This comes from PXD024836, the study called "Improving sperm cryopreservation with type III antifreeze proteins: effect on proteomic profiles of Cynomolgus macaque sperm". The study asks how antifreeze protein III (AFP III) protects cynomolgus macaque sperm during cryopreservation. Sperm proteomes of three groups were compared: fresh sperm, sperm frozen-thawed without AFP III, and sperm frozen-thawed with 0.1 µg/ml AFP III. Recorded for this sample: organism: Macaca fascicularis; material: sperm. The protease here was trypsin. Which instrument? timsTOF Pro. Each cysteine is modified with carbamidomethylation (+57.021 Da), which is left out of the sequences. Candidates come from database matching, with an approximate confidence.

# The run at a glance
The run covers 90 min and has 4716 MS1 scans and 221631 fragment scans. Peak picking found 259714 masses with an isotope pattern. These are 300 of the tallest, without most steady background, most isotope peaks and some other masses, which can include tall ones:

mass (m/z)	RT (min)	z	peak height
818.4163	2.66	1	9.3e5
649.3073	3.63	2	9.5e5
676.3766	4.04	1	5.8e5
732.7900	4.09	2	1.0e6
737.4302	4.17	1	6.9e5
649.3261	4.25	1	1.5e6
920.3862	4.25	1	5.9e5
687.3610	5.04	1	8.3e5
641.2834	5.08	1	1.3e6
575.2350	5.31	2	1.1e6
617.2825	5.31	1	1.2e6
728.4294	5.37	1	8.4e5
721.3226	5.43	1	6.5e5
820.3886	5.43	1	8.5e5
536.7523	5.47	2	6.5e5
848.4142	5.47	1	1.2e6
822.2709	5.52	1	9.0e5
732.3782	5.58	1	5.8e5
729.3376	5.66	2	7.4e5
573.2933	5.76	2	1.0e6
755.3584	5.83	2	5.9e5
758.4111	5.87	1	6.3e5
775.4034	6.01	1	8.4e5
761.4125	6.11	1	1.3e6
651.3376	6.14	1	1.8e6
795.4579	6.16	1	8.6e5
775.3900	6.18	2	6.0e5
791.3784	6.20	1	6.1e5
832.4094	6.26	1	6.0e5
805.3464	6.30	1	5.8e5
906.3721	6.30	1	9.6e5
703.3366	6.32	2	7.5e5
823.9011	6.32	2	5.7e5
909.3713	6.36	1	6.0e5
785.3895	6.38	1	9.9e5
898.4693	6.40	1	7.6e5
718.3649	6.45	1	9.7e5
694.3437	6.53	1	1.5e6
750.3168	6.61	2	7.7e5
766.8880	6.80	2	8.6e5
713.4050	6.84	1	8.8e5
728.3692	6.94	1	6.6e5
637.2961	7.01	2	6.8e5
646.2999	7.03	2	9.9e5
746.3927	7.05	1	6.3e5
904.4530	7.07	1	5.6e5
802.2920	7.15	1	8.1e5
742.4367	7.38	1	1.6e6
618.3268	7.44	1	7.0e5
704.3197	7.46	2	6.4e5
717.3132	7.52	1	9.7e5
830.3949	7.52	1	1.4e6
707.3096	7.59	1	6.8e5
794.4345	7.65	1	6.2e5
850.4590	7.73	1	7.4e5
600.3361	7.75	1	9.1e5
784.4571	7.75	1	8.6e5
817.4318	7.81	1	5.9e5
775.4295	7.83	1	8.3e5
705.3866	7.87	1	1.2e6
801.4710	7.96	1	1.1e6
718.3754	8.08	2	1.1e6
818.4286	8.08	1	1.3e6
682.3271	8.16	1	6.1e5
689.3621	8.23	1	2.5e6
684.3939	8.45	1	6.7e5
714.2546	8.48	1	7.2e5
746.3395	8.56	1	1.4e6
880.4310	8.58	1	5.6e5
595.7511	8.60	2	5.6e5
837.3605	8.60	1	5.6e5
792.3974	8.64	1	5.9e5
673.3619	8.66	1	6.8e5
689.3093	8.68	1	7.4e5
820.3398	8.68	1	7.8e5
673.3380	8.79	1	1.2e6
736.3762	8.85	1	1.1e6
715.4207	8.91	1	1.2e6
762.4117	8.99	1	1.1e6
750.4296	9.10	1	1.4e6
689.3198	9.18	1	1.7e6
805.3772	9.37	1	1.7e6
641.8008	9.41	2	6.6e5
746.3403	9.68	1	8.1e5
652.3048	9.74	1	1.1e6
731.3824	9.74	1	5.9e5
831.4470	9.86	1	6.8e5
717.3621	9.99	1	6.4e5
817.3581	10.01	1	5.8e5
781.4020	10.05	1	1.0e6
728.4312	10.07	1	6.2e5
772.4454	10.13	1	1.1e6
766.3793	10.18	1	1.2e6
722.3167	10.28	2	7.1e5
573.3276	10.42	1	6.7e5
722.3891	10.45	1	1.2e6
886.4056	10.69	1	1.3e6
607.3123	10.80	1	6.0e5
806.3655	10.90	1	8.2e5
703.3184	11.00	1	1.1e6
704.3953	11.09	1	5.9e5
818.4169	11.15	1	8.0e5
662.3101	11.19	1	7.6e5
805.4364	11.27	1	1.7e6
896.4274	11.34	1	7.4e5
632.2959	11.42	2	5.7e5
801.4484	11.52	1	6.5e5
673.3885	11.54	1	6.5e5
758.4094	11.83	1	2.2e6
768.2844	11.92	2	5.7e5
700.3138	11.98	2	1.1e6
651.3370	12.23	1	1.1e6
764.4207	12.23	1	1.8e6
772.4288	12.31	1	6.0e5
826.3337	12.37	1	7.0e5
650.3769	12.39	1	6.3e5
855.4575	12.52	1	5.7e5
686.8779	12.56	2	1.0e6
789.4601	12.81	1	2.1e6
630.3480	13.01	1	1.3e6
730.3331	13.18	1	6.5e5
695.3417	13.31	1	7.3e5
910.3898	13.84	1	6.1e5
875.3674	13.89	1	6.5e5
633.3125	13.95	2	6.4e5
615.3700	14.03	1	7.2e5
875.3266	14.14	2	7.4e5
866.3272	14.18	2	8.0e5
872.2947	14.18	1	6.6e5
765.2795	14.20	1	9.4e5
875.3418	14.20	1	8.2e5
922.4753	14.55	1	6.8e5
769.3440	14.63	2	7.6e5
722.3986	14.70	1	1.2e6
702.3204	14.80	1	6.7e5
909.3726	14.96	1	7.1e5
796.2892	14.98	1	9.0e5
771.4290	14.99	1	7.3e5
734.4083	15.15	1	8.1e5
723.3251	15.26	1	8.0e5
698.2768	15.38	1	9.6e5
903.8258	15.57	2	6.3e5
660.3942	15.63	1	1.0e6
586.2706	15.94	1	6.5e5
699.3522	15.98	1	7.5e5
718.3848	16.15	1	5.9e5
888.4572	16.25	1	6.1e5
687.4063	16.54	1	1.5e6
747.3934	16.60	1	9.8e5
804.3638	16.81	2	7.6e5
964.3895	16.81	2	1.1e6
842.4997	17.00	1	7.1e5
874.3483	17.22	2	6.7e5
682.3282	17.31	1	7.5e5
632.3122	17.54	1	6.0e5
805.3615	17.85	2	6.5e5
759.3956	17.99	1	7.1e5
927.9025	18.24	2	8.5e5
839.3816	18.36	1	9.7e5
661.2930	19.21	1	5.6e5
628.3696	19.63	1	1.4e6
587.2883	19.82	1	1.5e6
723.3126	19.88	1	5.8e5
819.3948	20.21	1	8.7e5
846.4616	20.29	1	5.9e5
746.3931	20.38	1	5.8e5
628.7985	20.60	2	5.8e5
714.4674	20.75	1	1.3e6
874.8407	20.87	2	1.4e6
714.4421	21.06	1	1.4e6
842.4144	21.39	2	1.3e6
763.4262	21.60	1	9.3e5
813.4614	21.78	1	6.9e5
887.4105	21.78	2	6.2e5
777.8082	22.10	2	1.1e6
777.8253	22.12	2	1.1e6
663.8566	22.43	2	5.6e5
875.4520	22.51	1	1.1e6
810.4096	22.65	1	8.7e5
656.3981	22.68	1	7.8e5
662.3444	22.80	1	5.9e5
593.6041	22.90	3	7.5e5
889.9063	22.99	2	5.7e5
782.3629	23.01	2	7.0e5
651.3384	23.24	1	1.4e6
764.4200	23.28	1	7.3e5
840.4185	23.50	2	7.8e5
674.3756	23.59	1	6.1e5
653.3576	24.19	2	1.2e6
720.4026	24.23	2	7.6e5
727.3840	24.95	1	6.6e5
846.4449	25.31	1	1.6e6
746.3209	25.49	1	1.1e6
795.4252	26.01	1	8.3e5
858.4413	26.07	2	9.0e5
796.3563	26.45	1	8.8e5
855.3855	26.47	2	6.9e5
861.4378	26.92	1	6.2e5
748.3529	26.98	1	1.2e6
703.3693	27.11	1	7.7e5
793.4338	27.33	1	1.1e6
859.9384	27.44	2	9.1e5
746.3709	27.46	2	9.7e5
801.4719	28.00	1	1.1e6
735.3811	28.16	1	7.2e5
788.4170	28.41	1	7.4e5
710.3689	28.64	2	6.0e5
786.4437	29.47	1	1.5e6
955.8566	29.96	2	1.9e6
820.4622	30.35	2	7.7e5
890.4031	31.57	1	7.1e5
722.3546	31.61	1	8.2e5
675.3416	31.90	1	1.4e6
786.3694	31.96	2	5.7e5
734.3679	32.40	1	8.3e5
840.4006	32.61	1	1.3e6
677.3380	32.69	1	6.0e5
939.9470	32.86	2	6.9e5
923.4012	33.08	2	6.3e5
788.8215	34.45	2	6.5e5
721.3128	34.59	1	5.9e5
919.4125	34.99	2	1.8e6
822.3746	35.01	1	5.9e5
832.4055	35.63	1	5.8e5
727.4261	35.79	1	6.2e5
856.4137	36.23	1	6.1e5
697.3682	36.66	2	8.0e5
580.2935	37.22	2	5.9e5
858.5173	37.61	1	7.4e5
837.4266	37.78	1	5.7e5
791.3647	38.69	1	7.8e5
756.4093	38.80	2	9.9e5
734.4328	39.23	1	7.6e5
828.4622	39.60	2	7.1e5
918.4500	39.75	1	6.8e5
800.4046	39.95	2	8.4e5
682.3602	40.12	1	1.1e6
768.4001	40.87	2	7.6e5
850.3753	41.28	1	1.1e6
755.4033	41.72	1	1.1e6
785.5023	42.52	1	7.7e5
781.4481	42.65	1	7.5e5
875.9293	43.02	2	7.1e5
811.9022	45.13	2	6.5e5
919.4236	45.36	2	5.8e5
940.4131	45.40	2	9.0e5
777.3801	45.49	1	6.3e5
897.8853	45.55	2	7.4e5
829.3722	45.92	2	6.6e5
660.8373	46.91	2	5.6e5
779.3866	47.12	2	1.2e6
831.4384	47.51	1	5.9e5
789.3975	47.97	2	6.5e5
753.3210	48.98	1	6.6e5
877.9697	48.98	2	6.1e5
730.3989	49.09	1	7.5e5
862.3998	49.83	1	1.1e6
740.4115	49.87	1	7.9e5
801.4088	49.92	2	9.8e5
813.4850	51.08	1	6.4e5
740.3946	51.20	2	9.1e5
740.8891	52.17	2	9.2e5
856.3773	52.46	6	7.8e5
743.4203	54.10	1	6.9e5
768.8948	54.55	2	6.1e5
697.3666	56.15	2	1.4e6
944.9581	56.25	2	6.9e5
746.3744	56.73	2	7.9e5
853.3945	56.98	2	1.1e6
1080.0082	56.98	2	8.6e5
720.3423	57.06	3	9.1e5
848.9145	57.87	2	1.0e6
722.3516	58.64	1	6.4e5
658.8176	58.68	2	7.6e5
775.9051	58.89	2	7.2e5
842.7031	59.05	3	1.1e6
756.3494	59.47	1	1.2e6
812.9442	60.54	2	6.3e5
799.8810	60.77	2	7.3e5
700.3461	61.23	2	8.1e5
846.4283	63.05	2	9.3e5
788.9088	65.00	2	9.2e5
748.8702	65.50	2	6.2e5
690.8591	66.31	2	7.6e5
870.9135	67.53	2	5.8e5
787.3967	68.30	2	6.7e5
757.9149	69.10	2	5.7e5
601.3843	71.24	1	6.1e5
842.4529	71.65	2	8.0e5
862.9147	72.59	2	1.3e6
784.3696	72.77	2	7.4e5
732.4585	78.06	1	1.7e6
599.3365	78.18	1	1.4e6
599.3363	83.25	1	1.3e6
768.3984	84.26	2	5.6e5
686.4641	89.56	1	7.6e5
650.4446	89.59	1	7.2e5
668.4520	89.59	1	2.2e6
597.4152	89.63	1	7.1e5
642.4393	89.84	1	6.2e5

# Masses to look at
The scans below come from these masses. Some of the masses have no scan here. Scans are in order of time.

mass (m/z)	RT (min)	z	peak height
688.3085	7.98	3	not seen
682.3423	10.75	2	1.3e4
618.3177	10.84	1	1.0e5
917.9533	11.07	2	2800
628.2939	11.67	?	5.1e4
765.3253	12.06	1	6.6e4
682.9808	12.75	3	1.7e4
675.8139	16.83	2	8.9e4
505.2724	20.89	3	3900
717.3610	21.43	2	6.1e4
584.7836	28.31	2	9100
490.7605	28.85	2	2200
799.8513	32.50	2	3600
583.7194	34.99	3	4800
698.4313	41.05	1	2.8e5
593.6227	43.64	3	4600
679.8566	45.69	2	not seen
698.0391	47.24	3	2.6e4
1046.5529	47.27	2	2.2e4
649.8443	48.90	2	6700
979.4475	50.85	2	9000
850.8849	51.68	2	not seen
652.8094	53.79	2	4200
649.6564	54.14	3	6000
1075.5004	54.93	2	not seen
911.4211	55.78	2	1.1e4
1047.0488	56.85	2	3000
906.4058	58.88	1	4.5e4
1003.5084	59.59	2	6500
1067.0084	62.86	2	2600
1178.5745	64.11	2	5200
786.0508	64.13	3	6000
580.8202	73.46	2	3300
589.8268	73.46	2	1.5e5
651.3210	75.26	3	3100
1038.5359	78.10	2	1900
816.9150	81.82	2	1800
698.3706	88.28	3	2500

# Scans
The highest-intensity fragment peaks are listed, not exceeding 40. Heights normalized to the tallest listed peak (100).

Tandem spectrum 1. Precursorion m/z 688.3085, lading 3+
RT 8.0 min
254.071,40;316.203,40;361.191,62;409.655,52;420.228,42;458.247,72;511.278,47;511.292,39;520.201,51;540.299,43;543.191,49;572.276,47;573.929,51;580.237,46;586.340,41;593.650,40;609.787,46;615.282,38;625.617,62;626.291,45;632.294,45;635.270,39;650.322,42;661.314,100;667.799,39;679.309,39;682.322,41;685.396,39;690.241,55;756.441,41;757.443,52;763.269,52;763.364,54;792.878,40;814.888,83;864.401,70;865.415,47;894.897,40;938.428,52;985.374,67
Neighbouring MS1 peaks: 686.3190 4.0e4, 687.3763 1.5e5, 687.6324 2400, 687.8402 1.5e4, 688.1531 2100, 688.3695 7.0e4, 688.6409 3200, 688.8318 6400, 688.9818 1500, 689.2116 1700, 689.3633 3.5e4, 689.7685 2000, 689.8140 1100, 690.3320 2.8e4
Peptide: STM(ox)TTTCQDAGHAVKPWR - 0.85; anything else - 0.15
Annotated peaks: 361.191 y2, 458.247 y3, 511.292 y9++, 520.201 b5-H2O, 586.340 y4, 625.617 y16+++, 682.322 prec-H2O+++, 685.396 y5, 756.441 y6, 763.364 y13++, 864.401 y15++

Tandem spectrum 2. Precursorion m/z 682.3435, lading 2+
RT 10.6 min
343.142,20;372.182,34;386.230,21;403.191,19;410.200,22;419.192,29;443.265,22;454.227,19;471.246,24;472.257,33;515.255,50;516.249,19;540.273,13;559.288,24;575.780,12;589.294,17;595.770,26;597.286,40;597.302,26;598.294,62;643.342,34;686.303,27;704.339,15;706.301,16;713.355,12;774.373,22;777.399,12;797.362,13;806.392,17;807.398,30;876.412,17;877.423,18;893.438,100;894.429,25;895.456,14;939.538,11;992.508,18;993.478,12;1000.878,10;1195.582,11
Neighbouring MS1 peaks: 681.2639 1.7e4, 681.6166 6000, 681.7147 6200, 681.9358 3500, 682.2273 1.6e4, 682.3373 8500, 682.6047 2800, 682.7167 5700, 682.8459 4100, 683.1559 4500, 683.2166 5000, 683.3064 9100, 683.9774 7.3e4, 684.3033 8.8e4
Peptide: GISNVSYKPNER - 0.90
Annotated peaks: 372.182 b4, 454.227 b5-NH3, 471.246 b5, 515.255 y4, 540.273 b6-H2O, 597.302 y10++, 643.342 y5, 876.412 y7-NH3, 877.423 y7-NH3 isotope, 893.438 y7, 992.508 y8

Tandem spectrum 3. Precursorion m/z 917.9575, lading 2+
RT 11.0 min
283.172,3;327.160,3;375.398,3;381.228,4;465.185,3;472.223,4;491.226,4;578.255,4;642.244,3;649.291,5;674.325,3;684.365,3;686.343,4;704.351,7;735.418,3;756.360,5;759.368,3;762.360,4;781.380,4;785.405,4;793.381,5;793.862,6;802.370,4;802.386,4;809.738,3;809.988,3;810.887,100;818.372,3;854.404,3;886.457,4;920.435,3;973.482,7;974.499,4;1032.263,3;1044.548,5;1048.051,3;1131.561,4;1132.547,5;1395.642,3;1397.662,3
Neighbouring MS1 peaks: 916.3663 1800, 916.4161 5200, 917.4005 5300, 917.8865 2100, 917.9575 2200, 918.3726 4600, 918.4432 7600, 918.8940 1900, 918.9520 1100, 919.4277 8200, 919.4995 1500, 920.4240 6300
Peptide: TLPQTYSASTTTTTPHK - 0.99
Annotated peaks: 381.228 y3, 684.365 y6, 686.343 b6-H2O, 704.351 b6, 762.360 y14++, 785.405 y7, 802.386 y15-NH3++, 810.887 y15++, 886.457 y8, 973.482 y9, 1044.548 y10, 1131.561 y11, 1395.642 y13

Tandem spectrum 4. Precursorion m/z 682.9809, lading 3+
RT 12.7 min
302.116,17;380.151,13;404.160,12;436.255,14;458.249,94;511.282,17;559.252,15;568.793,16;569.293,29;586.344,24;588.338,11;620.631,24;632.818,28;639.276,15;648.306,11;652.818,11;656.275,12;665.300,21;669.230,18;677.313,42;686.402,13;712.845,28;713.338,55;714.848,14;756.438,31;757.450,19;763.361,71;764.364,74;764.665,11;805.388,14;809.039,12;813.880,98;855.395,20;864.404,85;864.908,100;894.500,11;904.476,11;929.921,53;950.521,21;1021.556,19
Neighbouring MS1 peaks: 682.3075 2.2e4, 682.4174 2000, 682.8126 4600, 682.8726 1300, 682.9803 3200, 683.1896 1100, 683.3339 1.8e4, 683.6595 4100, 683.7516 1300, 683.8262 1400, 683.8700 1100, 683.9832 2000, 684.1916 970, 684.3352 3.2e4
Against scan 1, this peptide measures about 15.98 Da lighter. Shared peaks include scan 1's y3, y4, y6, y9++, y13++ and y15++.
Peptide: STMTTTCQDAGHAVKPWR - 0.99
Annotated peaks: 302.116 b3-H2O, 458.249 y3, 511.282 y9++, 568.793 y10++, 586.344 y4, 632.818 y11++, 677.313 prec-NH3+++, 712.845 y12++, 756.438 y6, 763.361 y13++, 805.388 y14-NH3++, 813.880 y14++, 855.395 y15-H2O++, 864.404 y15++, 864.908 y15++ isotope, 929.921 y16++, 950.521 y8, 1021.556 y9

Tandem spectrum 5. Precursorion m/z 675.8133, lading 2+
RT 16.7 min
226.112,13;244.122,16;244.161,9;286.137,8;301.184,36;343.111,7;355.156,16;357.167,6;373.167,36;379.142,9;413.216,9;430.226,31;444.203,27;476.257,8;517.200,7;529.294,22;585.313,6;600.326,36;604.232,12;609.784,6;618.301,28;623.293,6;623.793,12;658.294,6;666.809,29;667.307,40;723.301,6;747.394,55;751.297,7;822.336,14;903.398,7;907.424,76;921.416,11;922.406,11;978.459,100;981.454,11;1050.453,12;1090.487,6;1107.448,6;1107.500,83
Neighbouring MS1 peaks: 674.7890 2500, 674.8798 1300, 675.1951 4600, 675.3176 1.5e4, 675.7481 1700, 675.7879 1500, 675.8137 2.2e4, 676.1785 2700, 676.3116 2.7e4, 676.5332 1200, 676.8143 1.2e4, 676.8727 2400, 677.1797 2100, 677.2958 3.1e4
Peptide: DKEACFAVEGPK - 0.99
Annotated peaks: 244.161 y2, 286.137 internal-VEG, 301.184 y3, 355.156 b3-H2O, 373.167 b3, 379.142 internal-ACF, 430.226 y4, 444.203 b4, 529.294 y5, 600.326 y6, 604.232 b5, 609.784 y11-NH3++, 618.301 y11++, 666.809 prec-H2O++, 667.307 prec-NH3++, 723.301 a6, 747.394 y7, 751.297 b6, 822.336 b7, 903.398 b8-H2O, 907.424 y8, 978.459 y9, 1107.500 y10

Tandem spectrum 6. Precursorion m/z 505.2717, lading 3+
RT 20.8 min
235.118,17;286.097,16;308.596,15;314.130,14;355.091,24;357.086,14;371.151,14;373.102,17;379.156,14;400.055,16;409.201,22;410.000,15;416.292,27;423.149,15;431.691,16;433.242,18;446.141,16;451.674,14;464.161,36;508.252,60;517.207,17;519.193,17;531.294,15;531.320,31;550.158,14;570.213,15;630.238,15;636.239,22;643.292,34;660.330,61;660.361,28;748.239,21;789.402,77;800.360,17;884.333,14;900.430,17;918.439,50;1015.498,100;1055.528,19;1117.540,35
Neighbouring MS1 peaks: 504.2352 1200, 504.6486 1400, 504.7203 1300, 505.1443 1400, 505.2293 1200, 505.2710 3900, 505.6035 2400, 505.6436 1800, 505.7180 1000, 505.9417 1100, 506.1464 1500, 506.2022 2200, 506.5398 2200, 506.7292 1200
Peptide: IK(carb)LTPEEEDRLK - 0.80; (carb)-IKLTPEEEDRLK - 0.10
Annotated peaks under the best match: 416.292 y3, 508.252 y8++, 531.320 y4, 660.361 y5, 789.402 y6, 900.430 y7-H2O, 918.439 y7, 1015.498 y8

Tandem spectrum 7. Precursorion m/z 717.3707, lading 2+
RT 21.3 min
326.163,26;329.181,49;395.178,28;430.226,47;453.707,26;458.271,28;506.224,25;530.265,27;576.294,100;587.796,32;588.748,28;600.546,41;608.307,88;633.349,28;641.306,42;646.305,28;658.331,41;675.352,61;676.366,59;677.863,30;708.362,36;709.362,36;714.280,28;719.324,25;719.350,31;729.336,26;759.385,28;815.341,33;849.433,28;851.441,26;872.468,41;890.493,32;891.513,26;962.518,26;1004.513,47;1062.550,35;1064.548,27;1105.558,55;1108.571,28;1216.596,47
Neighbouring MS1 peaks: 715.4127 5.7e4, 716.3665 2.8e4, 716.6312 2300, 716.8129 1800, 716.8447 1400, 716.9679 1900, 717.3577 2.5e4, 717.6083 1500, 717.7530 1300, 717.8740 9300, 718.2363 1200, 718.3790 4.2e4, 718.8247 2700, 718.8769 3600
Peptide: SLQTDTIVEEK(carb)K - 0.30; SLQTDTIVEEKK(carb) - 0.10; anything else - 0.60
Annotated peaks under the best match: 329.181 b3, 430.226 b4, 576.294 y4, 608.307 y10-H2O++, 646.305 b6, 658.331 y5-NH3, 675.352 y5, 708.362 prec-H2O++, 759.385 b7, 872.468 y7-NH3, 1004.513 y8, 1105.558 y9, 1216.596 y10-NH3

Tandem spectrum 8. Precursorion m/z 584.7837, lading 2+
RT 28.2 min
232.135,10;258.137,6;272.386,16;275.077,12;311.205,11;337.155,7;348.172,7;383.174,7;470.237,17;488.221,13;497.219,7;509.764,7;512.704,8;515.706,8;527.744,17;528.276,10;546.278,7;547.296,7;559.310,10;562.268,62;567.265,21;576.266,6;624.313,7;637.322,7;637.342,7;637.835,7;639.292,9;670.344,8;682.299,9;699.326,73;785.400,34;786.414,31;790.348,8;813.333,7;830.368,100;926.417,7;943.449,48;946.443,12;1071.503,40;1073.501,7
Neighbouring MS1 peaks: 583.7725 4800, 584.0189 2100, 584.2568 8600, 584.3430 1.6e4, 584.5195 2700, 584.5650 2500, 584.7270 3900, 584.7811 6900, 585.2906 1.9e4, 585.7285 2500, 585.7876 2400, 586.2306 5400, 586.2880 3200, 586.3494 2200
Peptide: PQIMHGCGIR - 0.99
Annotated peaks: 275.077 internal-GCG, 311.205 a3, 470.237 b4, 488.221 y4-NH3, 527.744 y9-NH3++, 562.268 y5, 576.266 prec-NH3++, 682.299 y6-NH3, 699.326 y6, 813.333 y7-NH3, 830.368 y7, 926.417 y8-NH3, 943.449 y8, 1071.503 y9

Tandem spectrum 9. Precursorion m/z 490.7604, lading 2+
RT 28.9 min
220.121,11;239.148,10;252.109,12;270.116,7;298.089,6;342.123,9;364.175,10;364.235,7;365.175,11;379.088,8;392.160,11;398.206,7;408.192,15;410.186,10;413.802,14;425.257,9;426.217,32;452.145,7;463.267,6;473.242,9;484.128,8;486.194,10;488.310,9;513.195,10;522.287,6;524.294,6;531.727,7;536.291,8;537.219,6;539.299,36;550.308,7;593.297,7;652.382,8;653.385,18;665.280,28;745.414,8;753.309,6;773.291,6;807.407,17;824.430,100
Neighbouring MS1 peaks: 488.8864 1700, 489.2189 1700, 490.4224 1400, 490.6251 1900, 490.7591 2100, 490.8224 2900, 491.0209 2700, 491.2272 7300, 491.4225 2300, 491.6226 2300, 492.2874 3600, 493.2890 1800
Peptide: GVGDLIHNR - 0.98
Annotated peaks: 364.235 internal-LIH, 426.217 y3, 522.287 y4-NH3, 539.299 y4, 652.382 y5, 807.407 y7-NH3, 824.430 y7

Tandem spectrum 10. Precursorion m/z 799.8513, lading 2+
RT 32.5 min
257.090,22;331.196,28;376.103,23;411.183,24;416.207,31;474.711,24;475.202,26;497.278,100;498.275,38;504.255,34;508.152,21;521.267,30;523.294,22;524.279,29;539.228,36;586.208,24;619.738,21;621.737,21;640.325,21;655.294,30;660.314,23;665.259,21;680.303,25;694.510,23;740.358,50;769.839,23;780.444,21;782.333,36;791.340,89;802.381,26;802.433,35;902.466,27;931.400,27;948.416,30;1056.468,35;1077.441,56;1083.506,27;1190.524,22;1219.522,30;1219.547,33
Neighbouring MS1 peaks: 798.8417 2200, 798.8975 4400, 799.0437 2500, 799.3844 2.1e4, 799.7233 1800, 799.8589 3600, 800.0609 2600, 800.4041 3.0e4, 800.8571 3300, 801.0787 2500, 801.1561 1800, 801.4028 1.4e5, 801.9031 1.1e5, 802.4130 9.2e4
Peptide: CCTFQHFQELTK - 0.45; anything else - 0.55
Annotated peaks: 619.738 b9++, 791.340 prec-NH3++, 902.466 y7

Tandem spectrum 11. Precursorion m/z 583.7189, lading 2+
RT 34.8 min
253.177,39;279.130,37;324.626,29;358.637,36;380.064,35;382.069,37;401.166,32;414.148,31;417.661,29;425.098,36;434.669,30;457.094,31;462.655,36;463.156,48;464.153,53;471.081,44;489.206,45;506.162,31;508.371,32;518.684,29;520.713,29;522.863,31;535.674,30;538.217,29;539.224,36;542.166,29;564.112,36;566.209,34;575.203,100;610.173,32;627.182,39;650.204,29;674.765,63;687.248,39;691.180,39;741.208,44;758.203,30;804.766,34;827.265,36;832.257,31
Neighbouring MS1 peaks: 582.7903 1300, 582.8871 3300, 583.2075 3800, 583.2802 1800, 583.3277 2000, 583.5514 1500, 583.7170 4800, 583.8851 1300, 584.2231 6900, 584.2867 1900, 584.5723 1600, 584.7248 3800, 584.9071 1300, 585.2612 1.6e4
Peptide: no reliable match

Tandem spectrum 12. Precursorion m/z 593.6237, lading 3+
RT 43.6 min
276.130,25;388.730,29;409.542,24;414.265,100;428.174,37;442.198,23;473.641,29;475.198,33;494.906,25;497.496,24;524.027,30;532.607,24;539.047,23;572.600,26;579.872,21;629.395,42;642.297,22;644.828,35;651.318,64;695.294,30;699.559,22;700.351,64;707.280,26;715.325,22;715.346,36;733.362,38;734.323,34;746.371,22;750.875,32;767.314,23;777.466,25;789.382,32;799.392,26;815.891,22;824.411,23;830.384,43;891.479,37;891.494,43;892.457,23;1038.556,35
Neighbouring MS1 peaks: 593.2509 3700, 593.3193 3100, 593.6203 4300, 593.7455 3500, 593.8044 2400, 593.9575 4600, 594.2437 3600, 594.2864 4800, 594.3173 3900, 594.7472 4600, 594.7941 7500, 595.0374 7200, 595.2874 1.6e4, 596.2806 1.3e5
Peptide: NFTQSYFDFSKPGIK - 0.90
Annotated peaks: 388.730 y7++, 414.265 y4, 629.395 y6, 644.828 y11++, 700.351 y12-NH3++, 750.875 y13-NH3++, 824.411 y14-NH3++, 891.494 y8, 1038.556 y9

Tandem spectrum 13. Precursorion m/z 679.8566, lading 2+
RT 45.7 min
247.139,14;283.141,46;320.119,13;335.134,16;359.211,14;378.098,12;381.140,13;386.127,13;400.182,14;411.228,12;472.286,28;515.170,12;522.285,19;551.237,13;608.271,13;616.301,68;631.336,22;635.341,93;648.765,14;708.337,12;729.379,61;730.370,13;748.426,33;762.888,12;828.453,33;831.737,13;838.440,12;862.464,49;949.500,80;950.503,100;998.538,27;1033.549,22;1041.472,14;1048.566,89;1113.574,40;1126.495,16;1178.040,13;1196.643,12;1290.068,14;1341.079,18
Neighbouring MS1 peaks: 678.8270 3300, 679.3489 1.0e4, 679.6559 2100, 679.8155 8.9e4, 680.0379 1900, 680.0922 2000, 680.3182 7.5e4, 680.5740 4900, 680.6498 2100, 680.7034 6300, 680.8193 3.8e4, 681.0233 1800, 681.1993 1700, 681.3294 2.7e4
Peptide: YFVSNIYLSPR - 0.99
Annotated peaks: 283.141 a2, 472.286 y4, 635.341 y5, 748.426 y6, 862.464 y7, 949.500 y8, 1048.566 y9

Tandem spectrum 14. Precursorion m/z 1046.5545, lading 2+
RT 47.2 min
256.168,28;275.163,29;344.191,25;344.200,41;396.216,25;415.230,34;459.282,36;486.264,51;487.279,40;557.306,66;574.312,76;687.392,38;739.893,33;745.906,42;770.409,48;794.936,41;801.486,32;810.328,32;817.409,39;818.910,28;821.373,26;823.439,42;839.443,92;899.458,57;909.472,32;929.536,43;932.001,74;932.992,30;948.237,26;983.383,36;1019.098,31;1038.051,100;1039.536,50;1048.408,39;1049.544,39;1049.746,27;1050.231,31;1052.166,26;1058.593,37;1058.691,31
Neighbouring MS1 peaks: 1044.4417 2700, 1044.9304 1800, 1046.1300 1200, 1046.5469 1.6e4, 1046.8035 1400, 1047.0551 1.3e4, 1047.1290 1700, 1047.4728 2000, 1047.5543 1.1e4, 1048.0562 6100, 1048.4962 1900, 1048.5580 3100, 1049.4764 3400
Peptide: MVLAAAGGVEHQQLLDLAQK - 0.99
Annotated peaks: 275.163 y2, 344.200 b3, 415.230 b4, 459.282 y4, 486.264 b5, 557.306 b6, 574.312 y5, 687.392 y6, 739.893 y13++, 770.409 b9, 794.936 y15-H2O++, 817.409 b16++, 839.443 y16++, 899.458 b10, 909.472 b18++, 1038.051 prec-NH3++

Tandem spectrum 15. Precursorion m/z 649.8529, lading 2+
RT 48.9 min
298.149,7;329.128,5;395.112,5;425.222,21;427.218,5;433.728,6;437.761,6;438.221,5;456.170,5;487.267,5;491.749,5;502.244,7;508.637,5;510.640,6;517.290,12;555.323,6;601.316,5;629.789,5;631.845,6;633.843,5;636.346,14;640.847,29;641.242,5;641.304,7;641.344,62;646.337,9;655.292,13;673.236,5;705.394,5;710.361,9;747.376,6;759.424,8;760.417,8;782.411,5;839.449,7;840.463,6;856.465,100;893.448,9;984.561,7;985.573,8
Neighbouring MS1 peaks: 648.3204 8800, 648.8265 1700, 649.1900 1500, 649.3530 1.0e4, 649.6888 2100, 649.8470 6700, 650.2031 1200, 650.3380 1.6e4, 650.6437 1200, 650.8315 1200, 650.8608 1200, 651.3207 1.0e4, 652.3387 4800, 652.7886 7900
Peptide: QWKPIEELQK - 0.99
Annotated peaks: 425.222 b3-H2O, 517.290 y4, 636.346 b5-NH3, 640.847 prec-H2O++, 641.344 prec-NH3++, 646.337 y5, 710.361 internal-PIEELQ, 759.424 y6, 782.411 b6, 839.449 y7-NH3, 856.465 y7, 893.448 b7-H2O, 984.561 y8, 985.573 y8 isotope

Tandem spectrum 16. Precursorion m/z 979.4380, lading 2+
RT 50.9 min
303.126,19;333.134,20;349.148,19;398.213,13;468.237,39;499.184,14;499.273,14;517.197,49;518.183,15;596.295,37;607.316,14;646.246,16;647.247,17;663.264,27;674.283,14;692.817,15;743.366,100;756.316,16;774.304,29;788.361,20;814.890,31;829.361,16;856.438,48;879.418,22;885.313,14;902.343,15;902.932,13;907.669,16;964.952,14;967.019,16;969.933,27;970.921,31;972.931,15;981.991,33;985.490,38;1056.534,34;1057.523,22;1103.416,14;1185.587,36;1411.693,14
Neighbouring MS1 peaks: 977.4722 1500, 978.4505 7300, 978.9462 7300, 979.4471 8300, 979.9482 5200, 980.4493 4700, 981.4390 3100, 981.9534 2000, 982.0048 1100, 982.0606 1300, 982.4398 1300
Peptide: DSQWEQQAEIFQASYK - 0.99
Annotated peaks: 303.126 a3, 468.237 y4, 499.184 b4-H2O, 517.197 b4, 596.295 y5, 646.246 b5, 743.366 y6, 774.304 b6, 856.438 y7, 885.313 b7-NH3, 902.343 b7, 970.921 prec-NH3++, 985.490 y8, 1056.534 y9

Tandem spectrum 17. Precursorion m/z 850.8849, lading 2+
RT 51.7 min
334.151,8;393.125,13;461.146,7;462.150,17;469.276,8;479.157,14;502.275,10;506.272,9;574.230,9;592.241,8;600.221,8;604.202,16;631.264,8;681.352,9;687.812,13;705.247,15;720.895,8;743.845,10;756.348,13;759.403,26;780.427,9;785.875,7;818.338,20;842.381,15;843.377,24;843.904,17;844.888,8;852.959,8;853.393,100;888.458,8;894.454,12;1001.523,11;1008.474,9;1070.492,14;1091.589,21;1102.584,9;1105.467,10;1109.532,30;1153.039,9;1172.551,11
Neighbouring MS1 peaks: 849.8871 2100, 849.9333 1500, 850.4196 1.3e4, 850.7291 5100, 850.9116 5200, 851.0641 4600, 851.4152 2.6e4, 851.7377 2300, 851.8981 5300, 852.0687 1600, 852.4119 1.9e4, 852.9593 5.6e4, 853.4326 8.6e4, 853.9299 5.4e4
Peptide: MMESLTNDVYDAALK - 0.60; anything else - 0.40
Annotated peaks: 461.146 b4-H2O, 479.157 b4, 574.230 b5-H2O, 592.241 b5, 842.381 prec-NH3++, 894.454 y8, 1109.532 y10

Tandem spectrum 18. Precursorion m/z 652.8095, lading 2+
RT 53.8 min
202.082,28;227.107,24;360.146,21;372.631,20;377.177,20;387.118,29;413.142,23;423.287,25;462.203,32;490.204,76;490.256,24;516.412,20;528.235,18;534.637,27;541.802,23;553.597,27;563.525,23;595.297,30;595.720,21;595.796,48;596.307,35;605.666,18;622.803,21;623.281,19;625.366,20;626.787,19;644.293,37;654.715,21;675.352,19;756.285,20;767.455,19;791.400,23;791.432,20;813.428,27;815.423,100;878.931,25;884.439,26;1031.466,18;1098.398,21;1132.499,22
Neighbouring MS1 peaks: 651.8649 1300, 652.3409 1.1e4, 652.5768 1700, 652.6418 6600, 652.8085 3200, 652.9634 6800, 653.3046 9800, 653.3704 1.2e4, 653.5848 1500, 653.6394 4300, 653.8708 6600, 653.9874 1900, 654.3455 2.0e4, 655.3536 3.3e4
Peptide: DMSRPVELSDR - 0.60; anything else - 0.40
Annotated peaks: 360.146 y3-NH3, 377.177 y3, 490.204 b4, 490.256 y4, 595.297 y10++, 644.293 prec-NH3++, 815.423 y7

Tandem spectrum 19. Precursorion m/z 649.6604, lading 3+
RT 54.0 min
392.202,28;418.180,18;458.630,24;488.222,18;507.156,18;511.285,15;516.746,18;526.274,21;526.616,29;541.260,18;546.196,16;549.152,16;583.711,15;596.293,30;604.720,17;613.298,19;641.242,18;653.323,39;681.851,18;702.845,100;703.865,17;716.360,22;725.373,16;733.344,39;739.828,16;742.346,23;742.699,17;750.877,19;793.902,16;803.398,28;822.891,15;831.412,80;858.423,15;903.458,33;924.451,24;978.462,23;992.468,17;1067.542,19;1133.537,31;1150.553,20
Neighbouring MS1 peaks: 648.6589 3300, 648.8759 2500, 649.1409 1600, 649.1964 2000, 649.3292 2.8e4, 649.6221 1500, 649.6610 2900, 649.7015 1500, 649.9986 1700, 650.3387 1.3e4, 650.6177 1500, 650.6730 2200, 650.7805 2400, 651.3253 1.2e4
Peptide: VWGSITGLTEGLHGFHVH - 0.99
Annotated peaks: 392.202 y3, 516.746 y9++, 596.293 y5, 702.845 y13++, 733.344 y6, 793.902 y15-H2O++, 831.412 y16++, 903.458 y8, 924.451 y17++, 1133.537 y10

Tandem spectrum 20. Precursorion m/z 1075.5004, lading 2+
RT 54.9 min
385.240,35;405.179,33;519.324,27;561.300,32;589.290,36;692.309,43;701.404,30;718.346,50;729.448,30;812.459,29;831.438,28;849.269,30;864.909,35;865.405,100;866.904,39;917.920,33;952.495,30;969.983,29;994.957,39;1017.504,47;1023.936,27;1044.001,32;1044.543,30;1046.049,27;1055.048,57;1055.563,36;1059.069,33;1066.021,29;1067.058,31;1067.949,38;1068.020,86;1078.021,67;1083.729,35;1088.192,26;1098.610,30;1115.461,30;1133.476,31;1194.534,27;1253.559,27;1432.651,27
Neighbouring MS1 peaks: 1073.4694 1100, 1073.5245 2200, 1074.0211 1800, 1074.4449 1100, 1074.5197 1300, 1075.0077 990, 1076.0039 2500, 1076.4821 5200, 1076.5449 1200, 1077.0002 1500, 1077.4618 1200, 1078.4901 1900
Peptide: unassigned

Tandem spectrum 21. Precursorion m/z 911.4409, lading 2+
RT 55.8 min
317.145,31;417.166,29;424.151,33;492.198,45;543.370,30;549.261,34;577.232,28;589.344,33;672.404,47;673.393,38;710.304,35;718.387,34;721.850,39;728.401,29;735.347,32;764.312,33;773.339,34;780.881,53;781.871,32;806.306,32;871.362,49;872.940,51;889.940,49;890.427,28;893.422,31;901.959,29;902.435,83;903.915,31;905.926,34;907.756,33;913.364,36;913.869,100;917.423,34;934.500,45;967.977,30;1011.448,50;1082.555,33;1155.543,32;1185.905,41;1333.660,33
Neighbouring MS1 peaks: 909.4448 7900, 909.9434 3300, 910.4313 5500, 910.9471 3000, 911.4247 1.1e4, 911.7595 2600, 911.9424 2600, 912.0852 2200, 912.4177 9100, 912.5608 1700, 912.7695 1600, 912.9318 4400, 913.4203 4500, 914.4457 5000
Peptide: NFTQSYFDFSKPGIK(carb) - 0.35; anything else - 0.65
Annotated peaks: 317.145 internal-TQS, 672.404 y6, 721.850 y12-NH3++, 780.881 y13++, 871.362 b7-NH3, 902.435 prec-H2O++, 934.500 y8

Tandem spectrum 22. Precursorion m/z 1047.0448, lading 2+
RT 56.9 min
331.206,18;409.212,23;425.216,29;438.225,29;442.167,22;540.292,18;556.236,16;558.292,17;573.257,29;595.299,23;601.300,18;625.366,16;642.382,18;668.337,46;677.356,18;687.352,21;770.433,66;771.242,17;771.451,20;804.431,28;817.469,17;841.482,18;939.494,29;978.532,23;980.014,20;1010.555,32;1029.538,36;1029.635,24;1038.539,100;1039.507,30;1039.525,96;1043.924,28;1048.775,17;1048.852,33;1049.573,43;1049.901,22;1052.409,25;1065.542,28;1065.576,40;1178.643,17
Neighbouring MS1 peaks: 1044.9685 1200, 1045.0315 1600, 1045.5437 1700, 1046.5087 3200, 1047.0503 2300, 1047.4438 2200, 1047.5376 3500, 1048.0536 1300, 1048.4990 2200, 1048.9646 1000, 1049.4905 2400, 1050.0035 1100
Peptide: QAMEILTQLSHAQPTLGVR - 0.90
Annotated peaks: 331.206 y3, 442.167 b4-H2O, 556.236 b5-NH3, 573.257 b5, 625.366 y6-NH3, 642.382 y6, 668.337 b6-H2O, 770.433 y7, 817.469 y15++, 841.482 y8, 978.532 y9, 1038.539 prec-NH3++, 1065.576 y10, 1178.643 y11

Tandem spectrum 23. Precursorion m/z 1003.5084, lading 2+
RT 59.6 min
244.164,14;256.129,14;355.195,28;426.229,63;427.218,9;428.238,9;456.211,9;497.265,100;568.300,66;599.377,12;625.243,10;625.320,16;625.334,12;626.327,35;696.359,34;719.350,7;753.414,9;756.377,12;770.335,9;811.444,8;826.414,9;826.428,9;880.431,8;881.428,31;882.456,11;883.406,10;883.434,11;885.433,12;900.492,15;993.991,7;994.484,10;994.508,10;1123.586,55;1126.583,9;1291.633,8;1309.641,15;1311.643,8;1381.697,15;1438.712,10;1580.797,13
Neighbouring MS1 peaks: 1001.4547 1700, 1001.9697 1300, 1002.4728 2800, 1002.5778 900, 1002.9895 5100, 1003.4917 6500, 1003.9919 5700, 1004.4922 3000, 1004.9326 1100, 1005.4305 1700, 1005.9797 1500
Peptide: (carb)-AAAVAAAGAGEPQSPDELLPK - 0.30; anything else - 0.70
Annotated peaks: 244.164 y2, 599.377 y5, 626.327 b8, 719.350 y14++, 811.444 y7, 883.434 b11, 994.508 prec-H2O++, 1123.586 y10, 1291.633 y12-H2O, 1309.641 y12

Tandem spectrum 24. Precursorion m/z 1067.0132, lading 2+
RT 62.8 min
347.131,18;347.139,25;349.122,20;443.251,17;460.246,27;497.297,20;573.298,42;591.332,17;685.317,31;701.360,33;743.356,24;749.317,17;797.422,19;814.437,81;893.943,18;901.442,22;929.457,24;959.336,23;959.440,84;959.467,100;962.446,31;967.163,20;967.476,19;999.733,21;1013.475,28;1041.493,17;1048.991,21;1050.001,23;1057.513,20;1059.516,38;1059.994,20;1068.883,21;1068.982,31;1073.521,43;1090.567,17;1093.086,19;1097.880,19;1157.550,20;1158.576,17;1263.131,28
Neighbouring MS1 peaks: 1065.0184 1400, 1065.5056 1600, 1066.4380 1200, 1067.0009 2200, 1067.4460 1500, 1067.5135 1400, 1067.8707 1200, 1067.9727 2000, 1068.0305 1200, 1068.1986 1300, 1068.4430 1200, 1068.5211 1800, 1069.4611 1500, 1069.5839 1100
Peptide: TNMLLQLDGSTPICEDIGR - 0.90
Annotated peaks: 347.139 b3, 460.246 y4, 573.298 b5, 701.360 b6, 749.317 y6, 797.422 b7-NH3, 814.437 b7, 893.943 y16++, 929.457 b8, 959.467 y8, 1073.521 b10, 1157.550 b11-NH3

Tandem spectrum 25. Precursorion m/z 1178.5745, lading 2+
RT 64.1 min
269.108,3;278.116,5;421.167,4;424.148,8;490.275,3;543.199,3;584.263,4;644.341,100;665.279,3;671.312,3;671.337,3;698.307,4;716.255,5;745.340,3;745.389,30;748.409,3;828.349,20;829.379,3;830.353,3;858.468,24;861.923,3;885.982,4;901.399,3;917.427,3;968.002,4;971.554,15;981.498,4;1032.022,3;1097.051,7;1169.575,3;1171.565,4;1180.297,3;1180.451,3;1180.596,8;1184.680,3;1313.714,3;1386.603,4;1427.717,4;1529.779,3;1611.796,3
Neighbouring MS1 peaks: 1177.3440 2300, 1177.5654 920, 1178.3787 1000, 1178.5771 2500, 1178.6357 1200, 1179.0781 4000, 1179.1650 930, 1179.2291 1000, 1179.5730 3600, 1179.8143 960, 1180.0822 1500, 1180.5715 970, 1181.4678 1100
Peptide: YMEYQLTNENVILTPGPAFR - 0.99
Annotated peaks: 421.167 internal-EYQ, 424.148 b3, 490.275 y4, 644.341 y6, 745.389 y7, 828.349 b6, 858.468 y8, 971.554 y9, 1097.051 y19++, 1169.575 prec-H2O++, 1184.680 y11, 1313.714 y12, 1611.796 b13

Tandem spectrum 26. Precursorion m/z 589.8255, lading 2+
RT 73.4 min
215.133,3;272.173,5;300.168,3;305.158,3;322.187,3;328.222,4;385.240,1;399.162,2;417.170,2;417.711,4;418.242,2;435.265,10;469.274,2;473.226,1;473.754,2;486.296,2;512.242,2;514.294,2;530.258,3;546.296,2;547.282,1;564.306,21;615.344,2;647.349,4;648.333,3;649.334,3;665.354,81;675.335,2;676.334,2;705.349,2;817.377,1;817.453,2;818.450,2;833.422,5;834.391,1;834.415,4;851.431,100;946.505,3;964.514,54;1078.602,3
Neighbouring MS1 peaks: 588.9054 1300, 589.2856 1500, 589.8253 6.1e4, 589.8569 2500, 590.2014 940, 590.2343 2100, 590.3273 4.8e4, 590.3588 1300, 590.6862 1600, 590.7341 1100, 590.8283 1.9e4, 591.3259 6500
Peptide: TLLWTELFR - 0.99
Annotated peaks: 215.133 b2, 272.173 internal-LW-CO, 300.168 internal-LW, 305.158 y2-NH3, 322.187 y2, 328.222 b3, 399.162 internal-WTE-H2O, 417.170 internal-WTE, 417.711 y6-NH3++, 418.242 y3-NH3, 435.265 y3, 473.754 y7-H2O++, 514.294 b4, 530.258 internal-LWTE, 546.296 y4-H2O, 547.282 y4-NH3, 564.306 y4, 615.344 b5, 647.349 y5-H2O, 648.333 y5-NH3, 665.354 y5, 833.422 y6-H2O, 834.415 y6-NH3, 851.431 y6, 946.505 y7-H2O, 964.514 y7

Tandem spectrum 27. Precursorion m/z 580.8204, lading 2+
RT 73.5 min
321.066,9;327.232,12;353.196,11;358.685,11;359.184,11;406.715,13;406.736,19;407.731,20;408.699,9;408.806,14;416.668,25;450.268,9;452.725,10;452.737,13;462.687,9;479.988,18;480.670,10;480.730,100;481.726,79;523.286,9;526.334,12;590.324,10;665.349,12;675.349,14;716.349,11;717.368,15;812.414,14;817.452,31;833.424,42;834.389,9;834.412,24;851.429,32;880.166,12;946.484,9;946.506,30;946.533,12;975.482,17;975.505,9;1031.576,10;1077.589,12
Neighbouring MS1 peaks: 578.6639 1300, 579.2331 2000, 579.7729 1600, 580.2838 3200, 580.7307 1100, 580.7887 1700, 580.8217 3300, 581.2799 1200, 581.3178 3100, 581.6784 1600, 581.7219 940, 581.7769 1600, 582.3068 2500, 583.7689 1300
Peptide: unidentified

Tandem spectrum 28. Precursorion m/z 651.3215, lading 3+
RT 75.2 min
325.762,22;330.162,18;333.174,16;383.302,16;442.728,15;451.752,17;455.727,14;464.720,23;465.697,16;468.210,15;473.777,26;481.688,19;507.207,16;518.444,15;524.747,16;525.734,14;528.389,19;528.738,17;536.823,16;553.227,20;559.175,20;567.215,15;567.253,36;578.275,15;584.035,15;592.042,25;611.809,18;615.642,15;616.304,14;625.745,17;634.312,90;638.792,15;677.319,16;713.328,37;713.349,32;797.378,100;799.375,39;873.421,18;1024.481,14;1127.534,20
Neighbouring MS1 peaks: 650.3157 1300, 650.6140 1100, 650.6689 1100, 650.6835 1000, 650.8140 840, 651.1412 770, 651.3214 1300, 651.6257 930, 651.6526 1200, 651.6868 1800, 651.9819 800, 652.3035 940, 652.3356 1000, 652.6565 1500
Peptide: GKSPDEVLESIYGLMEGK - 0.60; anything else - 0.40
Annotated peaks: 333.174 y3, 468.210 b5-NH3, 611.809 y11-NH3++, 616.304 y6-H2O, 634.312 y6, 713.349 b7, 797.378 y7, 1024.481 b10-H2O

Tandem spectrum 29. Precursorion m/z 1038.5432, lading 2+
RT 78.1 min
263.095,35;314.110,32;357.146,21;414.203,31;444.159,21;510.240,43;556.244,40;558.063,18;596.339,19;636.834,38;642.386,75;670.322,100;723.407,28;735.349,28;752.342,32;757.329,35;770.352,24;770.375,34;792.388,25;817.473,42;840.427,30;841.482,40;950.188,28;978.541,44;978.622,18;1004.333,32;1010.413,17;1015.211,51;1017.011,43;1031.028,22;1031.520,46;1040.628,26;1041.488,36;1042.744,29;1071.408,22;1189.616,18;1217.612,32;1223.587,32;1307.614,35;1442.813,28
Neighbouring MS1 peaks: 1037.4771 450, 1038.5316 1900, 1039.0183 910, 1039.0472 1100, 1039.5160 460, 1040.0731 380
Compared with scan 22, this peptide measures about 17.00 Da lighter. Shared peaks include scan 22's y6, y8, y9 and y15++. Shifted by that mass: scan 22's b5 to 556.244.
Peptide: (pyro)-QAMEILTQLSHAQPTLGVR - 0.90
Annotated peaks: 556.244 b5, 642.386 y6, 770.375 b7, 817.473 y15++, 841.482 y8, 978.541 y9, 1217.612 b11-H2O

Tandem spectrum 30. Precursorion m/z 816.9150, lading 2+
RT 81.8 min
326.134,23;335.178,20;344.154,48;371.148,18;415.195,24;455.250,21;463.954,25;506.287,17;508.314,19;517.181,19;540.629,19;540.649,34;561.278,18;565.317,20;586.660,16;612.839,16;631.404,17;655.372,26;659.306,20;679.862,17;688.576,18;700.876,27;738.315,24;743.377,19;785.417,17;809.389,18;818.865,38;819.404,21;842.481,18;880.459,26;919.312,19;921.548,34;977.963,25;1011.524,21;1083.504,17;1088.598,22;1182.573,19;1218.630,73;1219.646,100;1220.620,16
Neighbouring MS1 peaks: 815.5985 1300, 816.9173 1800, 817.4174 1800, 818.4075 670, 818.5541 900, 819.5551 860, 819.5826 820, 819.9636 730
Peptide: NTQAPLELMAEFLR - 0.50; DVLSGGEKQRIGM(ox)AR - 0.10; anything else - 0.40
Annotated peaks under the best match: 344.154 b3, 415.195 b4, 700.876 y12-NH3++

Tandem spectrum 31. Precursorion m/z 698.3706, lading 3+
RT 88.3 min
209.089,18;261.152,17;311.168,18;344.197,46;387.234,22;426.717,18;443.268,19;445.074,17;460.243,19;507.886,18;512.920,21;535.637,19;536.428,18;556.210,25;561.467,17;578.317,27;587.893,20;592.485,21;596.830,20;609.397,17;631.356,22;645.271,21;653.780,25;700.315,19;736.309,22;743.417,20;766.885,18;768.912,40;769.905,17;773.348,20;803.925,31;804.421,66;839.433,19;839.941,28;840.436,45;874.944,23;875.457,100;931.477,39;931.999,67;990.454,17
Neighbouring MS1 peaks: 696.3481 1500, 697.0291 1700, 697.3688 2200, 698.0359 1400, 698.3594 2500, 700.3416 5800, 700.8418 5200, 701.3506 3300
Peptide: MVLAAAGGVEHQ(deam)QLLDLAQK - 0.30; MVLAAAGGVEHQQ(deam)LLDLAQK - 0.30; MVLAAAGGVEHQQLLDLAQ(deam)K - 0.25; anything else - 0.15
Annotated peaks under the best match: 344.197 b3, 768.912 y14++, 804.421 y15++, 839.941 y16++, 840.436 y16++ isotope, 875.457 y17++, 931.999 y18++

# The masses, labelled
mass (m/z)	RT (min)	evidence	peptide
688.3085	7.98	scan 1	STM(ox)TTTCQDAGHAVKPWR
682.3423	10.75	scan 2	GISNVSYKPNER
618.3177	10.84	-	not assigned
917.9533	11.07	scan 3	TLPQTYSASTTTTTPHK
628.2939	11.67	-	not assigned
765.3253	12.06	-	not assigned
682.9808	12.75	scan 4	STMTTTCQDAGHAVKPWR
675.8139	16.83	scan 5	DKEACFAVEGPK
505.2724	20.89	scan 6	IK(carb)LTPEEEDRLK (site uncertain)
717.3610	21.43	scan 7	SLQTDTIVEEK(carb)K (only a guess)
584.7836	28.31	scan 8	PQIMHGCGIR
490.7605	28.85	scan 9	GVGDLIHNR
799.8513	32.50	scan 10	CCTFQHFQELTK (only a guess)
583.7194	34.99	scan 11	not assigned
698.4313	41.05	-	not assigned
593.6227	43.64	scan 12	NFTQSYFDFSKPGIK
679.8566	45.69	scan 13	YFVSNIYLSPR
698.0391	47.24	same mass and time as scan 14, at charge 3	MVLAAAGGVEHQQLLDLAQK
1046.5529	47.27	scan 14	MVLAAAGGVEHQQLLDLAQK
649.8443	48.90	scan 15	QWKPIEELQK
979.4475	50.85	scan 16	DSQWEQQAEIFQASYK
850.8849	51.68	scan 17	MMESLTNDVYDAALK (uncertain)
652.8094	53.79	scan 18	DMSRPVELSDR (uncertain)
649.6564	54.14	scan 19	VWGSITGLTEGLHGFHVH
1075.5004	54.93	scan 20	not assigned
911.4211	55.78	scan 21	NFTQSYFDFSKPGIK(carb) (only a guess)
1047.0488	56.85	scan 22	QAMEILTQLSHAQPTLGVR
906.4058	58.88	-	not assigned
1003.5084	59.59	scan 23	(carb)-AAAVAAAGAGEPQSPDELLPK (only a guess)
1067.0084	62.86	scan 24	TNMLLQLDGSTPICEDIGR
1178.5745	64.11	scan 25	YMEYQLTNENVILTPGPAFR
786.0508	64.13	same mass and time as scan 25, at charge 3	YMEYQLTNENVILTPGPAFR
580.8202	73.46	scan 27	not assigned
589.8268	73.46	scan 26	TLLWTELFR
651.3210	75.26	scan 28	GKSPDEVLESIYGLMEGK (uncertain)
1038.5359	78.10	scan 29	(pyro)-QAMEILTQLSHAQPTLGVR
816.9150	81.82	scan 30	NTQAPLELMAEFLR (only a guess)
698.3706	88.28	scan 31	MVLAAAGGVEHQ(deam)QLLDLAQK (site uncertain)